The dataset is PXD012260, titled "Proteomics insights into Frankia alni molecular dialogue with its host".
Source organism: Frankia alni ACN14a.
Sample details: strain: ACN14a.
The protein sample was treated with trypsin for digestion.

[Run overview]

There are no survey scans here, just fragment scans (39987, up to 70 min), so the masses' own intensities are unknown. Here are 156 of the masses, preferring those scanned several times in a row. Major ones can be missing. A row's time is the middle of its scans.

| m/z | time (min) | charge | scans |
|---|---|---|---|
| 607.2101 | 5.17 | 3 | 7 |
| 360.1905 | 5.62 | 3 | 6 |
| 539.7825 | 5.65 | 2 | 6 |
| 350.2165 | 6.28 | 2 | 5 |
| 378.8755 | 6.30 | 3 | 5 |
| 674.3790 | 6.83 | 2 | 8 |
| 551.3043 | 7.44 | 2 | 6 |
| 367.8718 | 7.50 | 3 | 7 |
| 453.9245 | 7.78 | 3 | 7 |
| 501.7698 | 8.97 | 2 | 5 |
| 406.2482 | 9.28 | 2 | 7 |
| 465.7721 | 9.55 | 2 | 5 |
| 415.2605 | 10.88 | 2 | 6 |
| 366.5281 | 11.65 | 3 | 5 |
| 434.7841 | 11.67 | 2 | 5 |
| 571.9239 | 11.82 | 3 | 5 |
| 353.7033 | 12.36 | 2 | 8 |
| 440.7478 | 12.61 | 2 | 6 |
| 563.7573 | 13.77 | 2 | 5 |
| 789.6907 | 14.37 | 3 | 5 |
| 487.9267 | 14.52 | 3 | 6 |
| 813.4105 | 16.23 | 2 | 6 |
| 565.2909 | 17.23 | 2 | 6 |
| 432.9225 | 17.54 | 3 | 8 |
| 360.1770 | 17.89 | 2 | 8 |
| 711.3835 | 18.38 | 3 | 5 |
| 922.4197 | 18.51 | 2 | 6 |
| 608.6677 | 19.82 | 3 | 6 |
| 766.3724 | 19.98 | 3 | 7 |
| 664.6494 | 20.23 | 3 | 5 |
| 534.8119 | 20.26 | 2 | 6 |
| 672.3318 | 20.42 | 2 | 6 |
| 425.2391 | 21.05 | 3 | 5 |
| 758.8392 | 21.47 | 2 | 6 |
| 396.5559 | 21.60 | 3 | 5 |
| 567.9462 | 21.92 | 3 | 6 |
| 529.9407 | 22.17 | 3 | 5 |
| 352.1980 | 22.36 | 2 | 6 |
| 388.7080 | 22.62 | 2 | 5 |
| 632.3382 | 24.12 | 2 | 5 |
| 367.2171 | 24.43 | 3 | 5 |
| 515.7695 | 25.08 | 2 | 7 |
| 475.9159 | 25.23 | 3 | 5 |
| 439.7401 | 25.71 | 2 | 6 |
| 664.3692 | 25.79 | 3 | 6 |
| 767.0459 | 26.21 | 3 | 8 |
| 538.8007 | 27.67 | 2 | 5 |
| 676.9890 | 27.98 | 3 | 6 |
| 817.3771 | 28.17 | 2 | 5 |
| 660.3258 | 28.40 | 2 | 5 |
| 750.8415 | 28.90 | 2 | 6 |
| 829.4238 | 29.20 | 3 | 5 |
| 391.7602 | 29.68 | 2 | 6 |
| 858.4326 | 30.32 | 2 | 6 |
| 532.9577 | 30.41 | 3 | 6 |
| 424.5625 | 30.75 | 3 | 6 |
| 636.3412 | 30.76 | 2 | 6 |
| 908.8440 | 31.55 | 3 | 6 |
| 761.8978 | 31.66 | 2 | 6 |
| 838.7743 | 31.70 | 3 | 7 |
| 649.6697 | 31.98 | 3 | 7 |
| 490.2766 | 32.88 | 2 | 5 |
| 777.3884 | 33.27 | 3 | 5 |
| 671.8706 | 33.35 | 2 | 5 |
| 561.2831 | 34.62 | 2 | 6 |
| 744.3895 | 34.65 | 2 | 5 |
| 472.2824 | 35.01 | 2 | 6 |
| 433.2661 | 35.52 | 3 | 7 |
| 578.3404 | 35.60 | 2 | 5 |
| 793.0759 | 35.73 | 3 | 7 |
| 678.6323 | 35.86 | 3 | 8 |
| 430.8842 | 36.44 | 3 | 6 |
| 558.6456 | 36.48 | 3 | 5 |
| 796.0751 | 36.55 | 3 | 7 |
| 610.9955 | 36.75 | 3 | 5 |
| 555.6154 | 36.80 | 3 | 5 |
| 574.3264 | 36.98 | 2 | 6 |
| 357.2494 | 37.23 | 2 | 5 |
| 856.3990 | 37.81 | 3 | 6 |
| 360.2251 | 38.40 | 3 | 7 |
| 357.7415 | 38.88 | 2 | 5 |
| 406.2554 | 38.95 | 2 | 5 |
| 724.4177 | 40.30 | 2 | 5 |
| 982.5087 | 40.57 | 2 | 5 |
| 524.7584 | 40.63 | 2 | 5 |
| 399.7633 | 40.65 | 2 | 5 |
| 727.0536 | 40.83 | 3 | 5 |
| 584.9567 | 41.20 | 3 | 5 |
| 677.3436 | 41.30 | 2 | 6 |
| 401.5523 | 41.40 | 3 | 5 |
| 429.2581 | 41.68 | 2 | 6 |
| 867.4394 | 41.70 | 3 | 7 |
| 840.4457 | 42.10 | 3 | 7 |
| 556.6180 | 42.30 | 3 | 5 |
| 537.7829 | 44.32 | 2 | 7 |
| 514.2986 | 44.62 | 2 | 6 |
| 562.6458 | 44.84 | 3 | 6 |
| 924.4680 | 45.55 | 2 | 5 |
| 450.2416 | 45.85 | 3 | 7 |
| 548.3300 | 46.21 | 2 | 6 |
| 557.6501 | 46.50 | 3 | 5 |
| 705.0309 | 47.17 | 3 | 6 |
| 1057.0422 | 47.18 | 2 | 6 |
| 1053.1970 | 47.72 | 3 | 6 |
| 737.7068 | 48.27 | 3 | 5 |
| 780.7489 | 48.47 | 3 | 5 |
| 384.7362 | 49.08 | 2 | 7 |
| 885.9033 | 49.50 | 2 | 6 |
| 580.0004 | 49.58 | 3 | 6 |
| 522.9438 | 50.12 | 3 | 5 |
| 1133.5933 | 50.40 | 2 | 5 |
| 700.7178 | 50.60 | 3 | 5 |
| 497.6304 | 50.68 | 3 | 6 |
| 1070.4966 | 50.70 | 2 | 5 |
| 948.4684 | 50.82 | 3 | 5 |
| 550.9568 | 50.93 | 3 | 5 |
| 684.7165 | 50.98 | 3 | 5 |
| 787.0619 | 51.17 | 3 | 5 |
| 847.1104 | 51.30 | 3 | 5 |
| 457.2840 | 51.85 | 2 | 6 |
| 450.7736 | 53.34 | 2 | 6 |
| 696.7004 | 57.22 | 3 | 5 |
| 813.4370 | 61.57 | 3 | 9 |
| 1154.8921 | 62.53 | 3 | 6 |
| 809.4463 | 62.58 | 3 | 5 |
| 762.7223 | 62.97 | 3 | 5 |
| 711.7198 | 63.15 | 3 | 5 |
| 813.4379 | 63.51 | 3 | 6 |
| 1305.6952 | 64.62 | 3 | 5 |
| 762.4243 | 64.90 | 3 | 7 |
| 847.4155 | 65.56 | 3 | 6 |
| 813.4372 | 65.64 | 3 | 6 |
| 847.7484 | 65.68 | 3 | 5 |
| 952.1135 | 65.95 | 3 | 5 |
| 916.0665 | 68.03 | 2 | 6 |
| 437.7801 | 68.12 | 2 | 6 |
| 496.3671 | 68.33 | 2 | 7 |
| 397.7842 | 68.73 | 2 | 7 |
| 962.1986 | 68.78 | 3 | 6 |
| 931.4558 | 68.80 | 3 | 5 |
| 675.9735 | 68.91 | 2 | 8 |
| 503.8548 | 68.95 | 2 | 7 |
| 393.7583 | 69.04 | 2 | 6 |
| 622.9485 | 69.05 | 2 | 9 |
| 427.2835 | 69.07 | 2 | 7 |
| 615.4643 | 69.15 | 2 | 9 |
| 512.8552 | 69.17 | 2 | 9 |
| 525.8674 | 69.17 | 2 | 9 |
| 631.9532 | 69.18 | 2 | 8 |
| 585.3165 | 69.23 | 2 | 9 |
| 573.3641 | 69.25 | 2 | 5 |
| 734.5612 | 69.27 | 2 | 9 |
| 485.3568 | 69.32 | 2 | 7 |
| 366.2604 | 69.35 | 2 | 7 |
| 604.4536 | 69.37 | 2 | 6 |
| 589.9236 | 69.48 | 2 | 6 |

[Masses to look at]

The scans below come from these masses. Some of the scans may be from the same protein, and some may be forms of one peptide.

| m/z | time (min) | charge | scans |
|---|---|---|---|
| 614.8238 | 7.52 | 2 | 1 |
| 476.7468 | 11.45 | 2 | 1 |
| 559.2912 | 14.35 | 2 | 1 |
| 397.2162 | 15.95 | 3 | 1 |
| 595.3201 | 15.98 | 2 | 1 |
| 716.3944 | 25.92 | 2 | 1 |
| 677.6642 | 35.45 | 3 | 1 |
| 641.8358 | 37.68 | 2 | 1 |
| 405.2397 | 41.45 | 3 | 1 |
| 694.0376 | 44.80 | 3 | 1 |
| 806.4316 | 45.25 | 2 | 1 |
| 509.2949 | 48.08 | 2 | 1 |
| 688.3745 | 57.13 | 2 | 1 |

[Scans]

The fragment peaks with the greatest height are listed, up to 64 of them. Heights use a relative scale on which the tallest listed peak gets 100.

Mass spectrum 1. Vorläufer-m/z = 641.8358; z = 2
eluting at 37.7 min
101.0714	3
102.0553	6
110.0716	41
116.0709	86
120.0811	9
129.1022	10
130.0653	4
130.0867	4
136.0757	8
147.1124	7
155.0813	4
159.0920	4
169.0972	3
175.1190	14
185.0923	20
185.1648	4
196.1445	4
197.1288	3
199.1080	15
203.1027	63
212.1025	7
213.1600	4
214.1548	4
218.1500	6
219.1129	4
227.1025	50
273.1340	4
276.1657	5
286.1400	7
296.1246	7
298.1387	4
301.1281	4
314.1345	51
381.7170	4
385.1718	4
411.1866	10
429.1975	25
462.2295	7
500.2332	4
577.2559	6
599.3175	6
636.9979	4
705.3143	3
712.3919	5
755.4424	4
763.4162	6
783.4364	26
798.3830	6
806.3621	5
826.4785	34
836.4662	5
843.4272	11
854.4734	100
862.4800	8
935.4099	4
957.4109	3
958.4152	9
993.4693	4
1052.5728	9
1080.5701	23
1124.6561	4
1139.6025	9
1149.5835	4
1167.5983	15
Annotated peaks: b8 = 854.4734, y1 = 116.0709, y2 = 203.1027, y3-H2O = 314.1345, PE internal = 227.1025, a8 = 826.4785, b7 = 783.4364, y4 = 429.1975, b10 = 1080.5701, y2-H2O = 185.0923, PE-CO internal = 199.1080, b11 = 1167.5983, y4-H2O = 411.1866, a10 = 1052.5728, a11 = 1139.6025, a1 = 102.0553, b5 = 599.3175, b8-H2O = 836.4662, b6 = 712.3919, APE internal = 298.1387, b11-H2O = 1149.5835, a7 = 755.4424, APES internal = 385.1718, y5 = 500.2332, AP internal = 169.0972
Candidate: ELRAELAAPESP [99%]
Protein: Acyl-CoA synthetase (Long-chain-fatty-acid--CoA ligase) (FRAAL3400, Q0RKB4)

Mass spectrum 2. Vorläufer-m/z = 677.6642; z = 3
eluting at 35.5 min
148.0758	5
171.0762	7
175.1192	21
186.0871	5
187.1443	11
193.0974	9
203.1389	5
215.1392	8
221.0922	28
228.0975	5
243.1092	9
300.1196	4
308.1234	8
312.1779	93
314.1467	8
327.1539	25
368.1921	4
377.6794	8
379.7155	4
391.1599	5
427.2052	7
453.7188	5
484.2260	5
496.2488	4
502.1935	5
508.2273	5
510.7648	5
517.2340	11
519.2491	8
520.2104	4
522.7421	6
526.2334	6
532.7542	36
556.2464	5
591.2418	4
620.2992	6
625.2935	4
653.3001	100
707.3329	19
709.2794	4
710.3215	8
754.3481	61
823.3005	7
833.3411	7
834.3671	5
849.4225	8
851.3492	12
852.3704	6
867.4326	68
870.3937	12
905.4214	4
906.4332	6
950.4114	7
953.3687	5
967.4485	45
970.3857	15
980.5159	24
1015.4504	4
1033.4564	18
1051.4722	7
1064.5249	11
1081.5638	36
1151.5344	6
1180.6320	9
Annotated peaks: y5 = 653.3001, y2 = 312.1779, y7 = 867.4326, y6 = 754.3481, y9 = 1081.5638, b2 = 221.0922, y5^2+ = 327.1539, y8 = 980.5159, y1 = 175.1192, b11-H2O = 1033.4564, b9 = 851.3492, TI-CO internal = 187.1443, GGQ internal = 243.1092, y10 = 1180.6320, a2 = 193.0974, AGGQ internal = 314.1467, TI internal = 215.1392, y6^2+ = 377.6794, y7-H2O = 849.4225, b3 = 308.1234, b11 = 1051.4722, y3 = 427.2052, b9-H2O = 833.3411, y4 = 556.2464, GQ internal = 186.0871, b4-H2O = 391.1599, b6-H2O = 591.2418
Candidate: YGSTEAGGQVTILTPEDHR [99%]
Protein: Acyl-CoA synthetase (Long-chain-fatty-acid--CoA ligase) (FRAAL3400, Q0RKB4)
Looks chimeric with: YMHNYNFPPYSTGETGR (3+, m/z 678.63): y5 = 519.2491, y6 = 620.2992, y7 = 707.3329, b5 = 709.2794, y8 = 870.3937, y9 = 967.4485, b7 = 970.3857

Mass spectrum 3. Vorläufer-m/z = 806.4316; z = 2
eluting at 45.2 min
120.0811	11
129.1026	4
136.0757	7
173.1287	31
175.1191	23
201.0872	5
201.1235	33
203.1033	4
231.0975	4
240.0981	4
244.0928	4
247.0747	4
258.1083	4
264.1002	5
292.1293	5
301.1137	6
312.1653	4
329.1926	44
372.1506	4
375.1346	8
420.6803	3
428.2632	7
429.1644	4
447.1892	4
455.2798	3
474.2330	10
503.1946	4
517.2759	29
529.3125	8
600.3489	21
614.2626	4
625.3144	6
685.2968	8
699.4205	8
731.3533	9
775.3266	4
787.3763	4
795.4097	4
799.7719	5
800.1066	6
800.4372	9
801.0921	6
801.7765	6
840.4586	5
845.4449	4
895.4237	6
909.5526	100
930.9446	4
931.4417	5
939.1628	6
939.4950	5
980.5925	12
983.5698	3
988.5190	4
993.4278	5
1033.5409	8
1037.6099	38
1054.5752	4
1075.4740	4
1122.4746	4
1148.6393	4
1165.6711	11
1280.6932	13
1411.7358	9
Annotated peaks: y9 = 909.5526, y3 = 329.1926, y11 = 1037.6099, b2 = 201.1235, a2 = 173.1287, y1 = 175.1191, y6 = 600.3489, y13 = 1280.6932, y10 = 980.5925, y12 = 1165.6711, y14 = 1411.7358, y5 = 529.3125, y7 = 699.4205, b7-H2O = 685.2968, MDQ internal = 375.1346, y4 = 428.2632, DQG internal = 301.1137, b9-H2O = 895.4237, MD internal = 247.0747, b6-H2O = 614.2626, y3-NH3 = 312.1653, DQ internal = 244.0928, y12-NH3 = 1148.6393, b4 = 447.1892, DQGA internal = 372.1506, y9^2+ = 455.2798
Candidate: TVMDQGAPLVATVPGR [99%]
Protein: Phytoene synthase (FRAAL1428, Q0RQT7)

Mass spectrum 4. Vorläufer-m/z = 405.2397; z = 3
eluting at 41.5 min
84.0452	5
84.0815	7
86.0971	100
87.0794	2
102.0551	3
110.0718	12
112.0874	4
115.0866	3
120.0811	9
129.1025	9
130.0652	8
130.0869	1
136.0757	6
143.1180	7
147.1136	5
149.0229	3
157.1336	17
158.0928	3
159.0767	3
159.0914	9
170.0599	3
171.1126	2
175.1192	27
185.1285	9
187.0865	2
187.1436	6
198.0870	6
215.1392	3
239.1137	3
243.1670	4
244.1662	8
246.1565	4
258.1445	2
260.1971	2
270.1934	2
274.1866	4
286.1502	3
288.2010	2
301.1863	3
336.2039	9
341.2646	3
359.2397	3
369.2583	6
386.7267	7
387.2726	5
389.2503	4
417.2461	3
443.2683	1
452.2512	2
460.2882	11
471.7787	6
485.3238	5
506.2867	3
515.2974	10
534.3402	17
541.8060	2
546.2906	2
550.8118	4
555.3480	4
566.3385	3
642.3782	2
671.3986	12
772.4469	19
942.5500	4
Annotated peaks: imm. L/I = 86.0971, y1 = 175.1192, y6 = 772.4469, y4 = 534.3402, a2 = 157.1336, y5 = 671.3986, imm. H = 110.0718, y9^2+ = 515.2974, imm. F = 120.0811, b2 = 185.1285, y5^2+ = 336.2039, a3 = 244.1662, y6^2+ = 386.7267, GI-CO internal = 143.1180, y3-H2O = 369.2583, y8^2+ = 471.7787, IT-CO internal = 187.1436, y3 = 387.2726, y10^2+ = 550.8118, imm. R-NH3 = 112.0874, y8 = 942.5500, y2 = 274.1866, IT internal = 215.1392, y1-NH3 = 158.0928, TH internal = 239.1137, y9-H2O^2+ = 506.2867, AS internal = 159.0767, y10-H2O^2+ = 541.8060, SGI internal = 258.1445, GI internal = 171.1126, y7^2+ = 443.2683
Candidate: IASGITHFLVR [99%]
Protein: Coenzyme F420-dependent N(5), N(10)-methylenetetrahydromethanopterin reductase (FRAAL3374, Q0RKE0)

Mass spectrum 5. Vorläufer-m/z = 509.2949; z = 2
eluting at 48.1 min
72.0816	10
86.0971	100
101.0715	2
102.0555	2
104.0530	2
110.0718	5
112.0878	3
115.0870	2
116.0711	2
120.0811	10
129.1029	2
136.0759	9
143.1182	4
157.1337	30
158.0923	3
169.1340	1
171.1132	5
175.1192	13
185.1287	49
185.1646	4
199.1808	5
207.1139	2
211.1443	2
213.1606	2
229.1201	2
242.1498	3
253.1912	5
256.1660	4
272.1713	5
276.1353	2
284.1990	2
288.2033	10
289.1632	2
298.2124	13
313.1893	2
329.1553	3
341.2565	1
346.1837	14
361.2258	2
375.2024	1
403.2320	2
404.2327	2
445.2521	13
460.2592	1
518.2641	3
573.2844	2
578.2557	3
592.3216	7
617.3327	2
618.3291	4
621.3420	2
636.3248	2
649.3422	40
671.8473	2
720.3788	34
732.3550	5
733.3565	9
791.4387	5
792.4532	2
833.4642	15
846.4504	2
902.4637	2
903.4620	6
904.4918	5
Annotated peaks: imm. L/I = 86.0971, b2 = 185.1287, y7 = 649.3422, y8 = 720.3788, a2 = 157.1337, y9 = 833.4642, y4 = 346.1837, b3 = 298.2124, y1 = 175.1192, y5 = 445.2521, imm. F = 120.0811, imm. V = 72.0816, y6 = 592.3216, ALA internal = 256.1660, LAG internal = 242.1498, y4-NH3 = 329.1553, imm. R-NH3 = 112.0878, y1-NH3 = 158.0923, y3 = 289.1632, AGF internal = 276.1353, ALAG internal = 313.1893, AGFV internal = 375.2024
Candidate: LALAGFVGGGR [99%]
Protein: Phytoene synthase (FRAAL1428, Q0RQT7)
Looks chimeric with: LGIDVDDLR (2+, m/z 508.28): b2 = 171.1132, b3 = 284.1990, y2 = 288.2033, y3 = 403.2320, y6 = 732.3550, y8 = 902.4637

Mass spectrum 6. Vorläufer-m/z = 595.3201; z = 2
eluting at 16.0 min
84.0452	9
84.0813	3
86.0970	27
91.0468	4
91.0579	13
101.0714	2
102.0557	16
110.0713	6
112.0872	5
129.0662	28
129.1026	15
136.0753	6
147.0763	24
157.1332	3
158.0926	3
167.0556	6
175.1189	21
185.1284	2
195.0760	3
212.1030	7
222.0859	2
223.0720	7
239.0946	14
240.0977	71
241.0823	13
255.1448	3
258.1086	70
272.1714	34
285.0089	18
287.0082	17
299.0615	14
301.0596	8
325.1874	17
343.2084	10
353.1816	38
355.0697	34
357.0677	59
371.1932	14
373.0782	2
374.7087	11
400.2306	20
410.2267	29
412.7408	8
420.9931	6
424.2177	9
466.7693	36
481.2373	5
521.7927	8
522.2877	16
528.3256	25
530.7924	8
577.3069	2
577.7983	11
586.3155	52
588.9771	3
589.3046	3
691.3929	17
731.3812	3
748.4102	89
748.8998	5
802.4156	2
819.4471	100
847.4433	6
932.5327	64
Annotated peaks: y7 = 819.4471, y6 = 748.4102, b2-H2O = 240.0977, b2 = 258.1086, y8 = 932.5327, precursor-H2O^2+ = 586.3155, b3-H2O = 353.1816, y8^2+ = 466.7693, y2 = 272.1714, y7^2+ = 410.2267, AG internal = 129.0662, imm. L/I = 86.0970, y4 = 528.3256, y1 = 175.1189, y3 = 400.2306, y5 = 691.3929, a1 = 102.0557, y9-NH3^2+ = 522.2877, b3 = 371.1932, b2-NH3 = 241.0823, y6^2+ = 374.7087, imm. E-H2O = 84.0452, b4-H2O = 424.2177, imm. Y = 136.0753, imm. R-NH3 = 112.0872, b5-H2O = 481.2373, LA-CO internal = 157.1332, imm. K-NH3 = 84.0813, y6-NH3 = 731.3812, y1-NH3 = 158.0926, y2-NH3 = 255.1448, y7-NH3 = 802.4156, LA internal = 185.1284, imm. Q = 101.0714
Candidate: EQLAGYKQPR [99%]
Protein: Acyl-CoA synthetase (Long-chain-fatty-acid--CoA ligase) (FRAAL3400, Q0RKB4)

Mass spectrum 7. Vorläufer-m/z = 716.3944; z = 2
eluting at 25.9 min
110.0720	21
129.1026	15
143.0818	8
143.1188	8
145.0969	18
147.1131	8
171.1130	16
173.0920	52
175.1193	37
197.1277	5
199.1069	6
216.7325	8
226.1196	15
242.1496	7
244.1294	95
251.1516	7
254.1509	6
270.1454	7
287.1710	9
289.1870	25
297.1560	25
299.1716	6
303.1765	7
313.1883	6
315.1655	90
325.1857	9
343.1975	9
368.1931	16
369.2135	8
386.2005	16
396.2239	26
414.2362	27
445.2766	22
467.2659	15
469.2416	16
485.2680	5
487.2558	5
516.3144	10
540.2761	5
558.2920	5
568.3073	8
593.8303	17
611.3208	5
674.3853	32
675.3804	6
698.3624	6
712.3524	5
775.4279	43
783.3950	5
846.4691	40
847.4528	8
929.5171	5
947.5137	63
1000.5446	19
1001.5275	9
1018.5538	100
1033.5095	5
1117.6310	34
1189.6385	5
Annotated peaks: y12 = 1018.5538, b3 = 244.1294, b4 = 315.1655, y11 = 947.5137, b2 = 173.0920, y9 = 775.4279, y10 = 846.4691, y13 = 1117.6310, y8 = 674.3853, b5 = 414.2362, b5-H2O = 396.2239, y3 = 289.1870, b4-H2O = 297.1560, y5 = 445.2766, y12-H2O = 1000.5446, a2 = 145.0969, AV internal = 171.1130, y1-H2O = 129.1026, b3-H2O = 226.1196, b6-H2O = 467.2659, y6 = 516.3144, AVAT internal = 343.1975, y12-NH3 = 1001.5275, a4 = 287.1710, y1 = 147.1131, b7-H2O = 568.3073, AV-CO internal = 143.1188, AA internal = 143.0818, AAV internal = 242.1496, AAAV internal = 313.1883, AGVA internal = 299.1716, b6 = 485.2680
Candidate: TAAAVATATGTAGVAAK [99%]
Protein: Phytoene synthase (FRAAL1428, Q0RQT7)

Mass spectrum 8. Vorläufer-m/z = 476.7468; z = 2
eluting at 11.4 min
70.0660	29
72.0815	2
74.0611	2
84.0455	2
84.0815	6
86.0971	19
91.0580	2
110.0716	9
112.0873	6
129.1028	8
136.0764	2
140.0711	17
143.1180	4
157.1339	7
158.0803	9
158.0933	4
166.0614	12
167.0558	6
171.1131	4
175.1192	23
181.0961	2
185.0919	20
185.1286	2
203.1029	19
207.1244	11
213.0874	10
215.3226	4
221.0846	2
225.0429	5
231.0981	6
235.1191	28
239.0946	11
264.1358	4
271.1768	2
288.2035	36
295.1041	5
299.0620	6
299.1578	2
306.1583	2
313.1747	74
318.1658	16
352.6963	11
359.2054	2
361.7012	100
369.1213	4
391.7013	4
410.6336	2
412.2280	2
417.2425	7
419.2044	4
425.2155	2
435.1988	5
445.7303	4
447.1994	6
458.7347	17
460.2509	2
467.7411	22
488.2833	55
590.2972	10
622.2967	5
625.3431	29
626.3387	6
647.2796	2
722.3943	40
Annotated peaks: y6^2+ = 361.7012, y5^2+ = 313.1747, y4 = 488.2833, y6 = 722.3943, y2 = 288.2035, y5 = 625.3431, imm. P = 70.0660, PH internal = 235.1191, y1 = 175.1192, precursor-H2O^2+ = 467.7411, a2 = 203.1029, imm. L/I = 86.0971, y6-H2O^2+ = 352.6963, PH-CO internal = 207.1244, b2-H2O = 213.0874, imm. H = 110.0716, y3 = 417.2425, b4-H2O = 447.1994, b2 = 231.0981, imm. R-NH3 = 112.0873, PHAE internal = 435.1988, y1-NH3 = 158.0933, b6-H2O = 647.2796, imm. E-H2O = 84.0455, y2-NH3 = 271.1768, imm. T = 74.0611, PHA internal = 306.1583, y7^2+ = 412.2280
Candidate: ETPHAEIR [99%]
Protein: Acyl-CoA synthetase (Long-chain-fatty-acid--CoA ligase) (FRAAL3400, Q0RKB4)

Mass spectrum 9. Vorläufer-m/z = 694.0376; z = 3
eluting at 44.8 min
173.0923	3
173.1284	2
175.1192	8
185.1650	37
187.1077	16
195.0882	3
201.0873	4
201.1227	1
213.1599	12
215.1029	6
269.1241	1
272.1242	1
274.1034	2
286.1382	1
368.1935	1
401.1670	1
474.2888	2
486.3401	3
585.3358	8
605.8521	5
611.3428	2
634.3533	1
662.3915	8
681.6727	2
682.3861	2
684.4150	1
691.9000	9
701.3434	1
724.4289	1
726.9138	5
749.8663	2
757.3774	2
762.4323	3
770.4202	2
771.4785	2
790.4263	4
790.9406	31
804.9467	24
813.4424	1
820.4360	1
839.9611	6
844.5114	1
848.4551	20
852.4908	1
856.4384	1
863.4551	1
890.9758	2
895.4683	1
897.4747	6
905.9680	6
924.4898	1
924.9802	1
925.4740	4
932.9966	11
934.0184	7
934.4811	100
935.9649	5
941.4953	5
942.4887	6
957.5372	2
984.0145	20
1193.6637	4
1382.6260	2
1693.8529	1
Annotated peaks: y18^2+ = 934.4811, a2 = 185.1650, y15^2+ = 790.9406, y19^2+ = 984.0145, y16^2+ = 848.4551, b2 = 213.1599, y12^2+ = 662.3915, y1 = 175.1192, y17^2+ = 905.9680, y11^2+ = 605.8521, y13^2+ = 726.9138, y18-H2O^2+ = 925.4740, y11-NH3 = 1193.6637, AE internal = 201.0873, y14^2+ = 762.4323, y4 = 486.3401, AE-CO internal = 173.0923, y9 = 957.5372, y7 = 771.4785, GEV internal = 286.1382, VGD internal = 272.1242
Candidate: IVGDDGAELPRGEVGEIVVR [99%]
Protein: Acyl-CoA synthetase (Long-chain-fatty-acid--CoA ligase) (FRAAL3400, Q0RKB4)

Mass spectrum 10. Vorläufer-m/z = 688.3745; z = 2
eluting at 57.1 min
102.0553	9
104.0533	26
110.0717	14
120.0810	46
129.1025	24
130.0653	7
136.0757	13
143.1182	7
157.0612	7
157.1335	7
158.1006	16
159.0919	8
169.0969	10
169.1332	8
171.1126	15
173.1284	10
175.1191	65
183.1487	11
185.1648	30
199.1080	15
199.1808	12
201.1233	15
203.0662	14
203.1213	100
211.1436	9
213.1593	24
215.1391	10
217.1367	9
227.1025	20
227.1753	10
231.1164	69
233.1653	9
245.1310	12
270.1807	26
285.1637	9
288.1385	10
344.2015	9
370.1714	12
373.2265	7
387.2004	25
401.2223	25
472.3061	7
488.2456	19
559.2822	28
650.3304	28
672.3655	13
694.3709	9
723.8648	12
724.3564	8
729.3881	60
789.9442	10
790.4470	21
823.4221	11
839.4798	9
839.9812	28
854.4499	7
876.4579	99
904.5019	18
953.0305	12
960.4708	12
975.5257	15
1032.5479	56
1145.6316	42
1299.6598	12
Annotated peaks: a2 = 203.1213, y8 = 876.4579, b2 = 231.1164, y1 = 175.1191, y7 = 729.3881, y10 = 1032.5479, imm. F = 120.0810, y11 = 1145.6316, VL-CO internal = 185.1648, y5 = 559.2822, imm. M = 104.0533, VLG internal = 270.1807, b4 = 401.2223, y3 = 387.2004, VL internal = 213.1593, y4 = 488.2456, TP internal = 199.1080, y9 = 975.5257, LG internal = 171.1126, y6 = 672.3655, y3-NH3 = 370.1714, b3 = 344.2015, LG-CO internal = 143.1182, a4 = 373.2265
Candidate: MVLGVFGLATPDR [99%]
Protein: Phytoene synthase (FRAAL1428, Q0RQT7)

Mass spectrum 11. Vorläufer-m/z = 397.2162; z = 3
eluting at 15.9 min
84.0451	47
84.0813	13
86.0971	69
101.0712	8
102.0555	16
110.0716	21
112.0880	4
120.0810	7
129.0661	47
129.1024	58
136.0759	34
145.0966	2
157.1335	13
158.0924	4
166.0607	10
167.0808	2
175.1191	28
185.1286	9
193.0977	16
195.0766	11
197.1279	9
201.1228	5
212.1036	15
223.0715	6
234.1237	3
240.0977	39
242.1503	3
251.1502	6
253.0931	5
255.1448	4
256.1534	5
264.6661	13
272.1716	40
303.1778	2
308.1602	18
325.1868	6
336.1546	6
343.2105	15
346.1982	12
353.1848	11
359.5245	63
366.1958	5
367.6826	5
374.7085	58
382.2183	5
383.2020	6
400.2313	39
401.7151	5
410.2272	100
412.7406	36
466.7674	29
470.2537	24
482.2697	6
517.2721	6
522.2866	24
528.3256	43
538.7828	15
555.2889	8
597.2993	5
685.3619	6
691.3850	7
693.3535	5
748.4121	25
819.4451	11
The same neutral mass as scan 6, in a different charge state and at about the same time. Recurring here: scan 6's y3, y4, y5, y6, y6^2+, y7, y7^2+ and y8^2+.
Annotated peaks: y7^2+ = 410.2272, imm. L/I = 86.0971, y6^2+ = 374.7085, AG internal = 129.0661, imm. E-H2O = 84.0451, y4 = 528.3256, y2 = 272.1716, b2-H2O = 240.0977, y3 = 400.2313, imm. Y = 136.0759, y8^2+ = 466.7674, y1 = 175.1191, y6 = 748.4121, y9-NH3^2+ = 522.2866, a1 = 102.0555, LA-CO internal = 157.1335, y4^2+ = 264.6661, imm. K-NH3 = 84.0813, y5^2+ = 346.1982, b3-H2O = 353.1848, y7 = 819.4451, LA internal = 185.1286, imm. Q = 101.0712, y5 = 691.3850, y3-NH3 = 383.2020, y6-NH3^2+ = 366.1958, y4-NH3^2+ = 256.1534, y3-H2O = 382.2183, y7-NH3^2+ = 401.7151, y2-NH3 = 255.1448, y1-NH3 = 158.0924, imm. R-NH3 = 112.0880, QL internal = 242.1503
Candidate: EQLAGYKQPR [99%]
Protein: Acyl-CoA synthetase (Long-chain-fatty-acid--CoA ligase) (FRAAL3400, Q0RKB4)

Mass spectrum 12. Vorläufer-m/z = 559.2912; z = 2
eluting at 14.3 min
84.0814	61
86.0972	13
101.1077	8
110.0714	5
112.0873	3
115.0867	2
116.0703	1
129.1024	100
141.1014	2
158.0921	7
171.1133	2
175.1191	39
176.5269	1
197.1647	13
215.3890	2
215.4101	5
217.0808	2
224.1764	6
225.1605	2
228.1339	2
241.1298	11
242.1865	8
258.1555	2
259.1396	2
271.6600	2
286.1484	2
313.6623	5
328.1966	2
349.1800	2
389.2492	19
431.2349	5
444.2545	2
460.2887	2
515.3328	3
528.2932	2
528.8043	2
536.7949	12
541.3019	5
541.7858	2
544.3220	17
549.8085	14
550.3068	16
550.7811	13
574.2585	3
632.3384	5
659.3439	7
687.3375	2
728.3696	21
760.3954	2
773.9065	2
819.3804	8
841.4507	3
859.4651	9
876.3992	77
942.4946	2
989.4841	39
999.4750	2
Annotated peaks: y7 = 876.3992, imm. K-NH3 = 84.0814, y1 = 175.1191, y8 = 989.4841, y4 = 544.3220, precursor-NH3^2+ = 550.7811, imm. L/I = 86.0972, a1 = 101.1077, b2 = 242.1865, y6 = 819.3804, y5 = 659.3439, y1-NH3 = 158.0921, b2-H2O = 224.1764, y3 = 431.2349, imm. R-NH3 = 112.0873, b5 = 574.2585, y2-NH3 = 286.1484, b6 = 687.3375, b2-NH3 = 225.1605, LG internal = 171.1133
Candidate: KLGC[+57.0215]DLQQR [99%]
Protein: Acyl-CoA synthetase (Long-chain-fatty-acid--CoA ligase) (FRAAL3400, Q0RKB4)
Looks chimeric with: TRVQGADLTR (2+, m/z 558.81): b2 = 258.1555, y3 = 389.2492, y6 = 632.3384, b7 = 728.3696, y7 = 760.3954, b8 = 841.4507, y8 = 859.4651, b9 = 942.4946

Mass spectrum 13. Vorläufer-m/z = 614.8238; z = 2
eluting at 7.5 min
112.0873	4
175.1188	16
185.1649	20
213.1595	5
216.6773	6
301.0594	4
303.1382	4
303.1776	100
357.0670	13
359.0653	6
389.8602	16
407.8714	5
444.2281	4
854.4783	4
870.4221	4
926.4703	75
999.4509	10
Annotated peaks: y2 = 303.1776, b8 = 926.4703, a2 = 185.1649, y1 = 175.1188, b2 = 213.1595, imm. R-NH3 = 112.0873, y7-NH3 = 870.4221, y7^2+ = 444.2281
Candidate: LVEANRQDQR [85%] or anything else [15%]
Protein: Phytoene synthase (FRAAL1428, Q0RQT7)

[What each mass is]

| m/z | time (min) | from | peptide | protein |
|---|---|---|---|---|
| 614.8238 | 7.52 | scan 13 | LVEANRQDQR | Phytoene synthase (Q0RQT7) |
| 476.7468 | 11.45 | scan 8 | ETPHAEIR | Acyl-CoA synthetase (Long-chain-fatty-acid--CoA ligase) (Q0RKB4) |
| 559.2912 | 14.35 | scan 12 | KLGC[+57.0215]DLQQR | Acyl-CoA synthetase (Long-chain-fatty-acid--CoA ligase) (Q0RKB4) |
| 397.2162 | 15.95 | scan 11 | EQLAGYKQPR | Acyl-CoA synthetase (Long-chain-fatty-acid--CoA ligase) (Q0RKB4) |
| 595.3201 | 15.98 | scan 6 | EQLAGYKQPR | Acyl-CoA synthetase (Long-chain-fatty-acid--CoA ligase) (Q0RKB4) |
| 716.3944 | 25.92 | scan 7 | TAAAVATATGTAGVAAK | Phytoene synthase (Q0RQT7) |
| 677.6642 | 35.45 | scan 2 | YGSTEAGGQVTILTPEDHR | Acyl-CoA synthetase (Long-chain-fatty-acid--CoA ligase) (Q0RKB4) |
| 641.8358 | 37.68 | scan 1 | ELRAELAAPESP | Acyl-CoA synthetase (Long-chain-fatty-acid--CoA ligase) (Q0RKB4) |
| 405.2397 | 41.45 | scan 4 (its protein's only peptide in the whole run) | IASGITHFLVR | Coenzyme F420-dependent N(5), N(10)-methylenetetrahydromethanopterin reductase (Q0RKE0) (rests on one peptide) |
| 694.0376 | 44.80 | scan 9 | IVGDDGAELPRGEVGEIVVR | Acyl-CoA synthetase (Long-chain-fatty-acid--CoA ligase) (Q0RKB4) |
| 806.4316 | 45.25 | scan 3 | TVMDQGAPLVATVPGR | Phytoene synthase (Q0RQT7) |
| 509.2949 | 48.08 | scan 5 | LALAGFVGGGR | Phytoene synthase (Q0RQT7) |
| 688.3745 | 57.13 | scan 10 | MVLGVFGLATPDR | Phytoene synthase (Q0RQT7) |

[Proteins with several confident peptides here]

- Scans 1, 2, 6, 8, 9, 11 and 12: 6 peptides of Acyl-CoA synthetase (Long-chain-fatty-acid--CoA ligase) (FRAAL3400, Q0RKB4). These scans cover residues 296-323, 339-366, 478-487 and 507-518 of its 518 residues.
- Scans 3, 5, 7, 10 and 13: 5 peptides of Phytoene synthase (FRAAL1428, Q0RQT7). These scans cover residues 119-128, 152-164, 232-247, 250-260 and 307-323 of its 332 residues.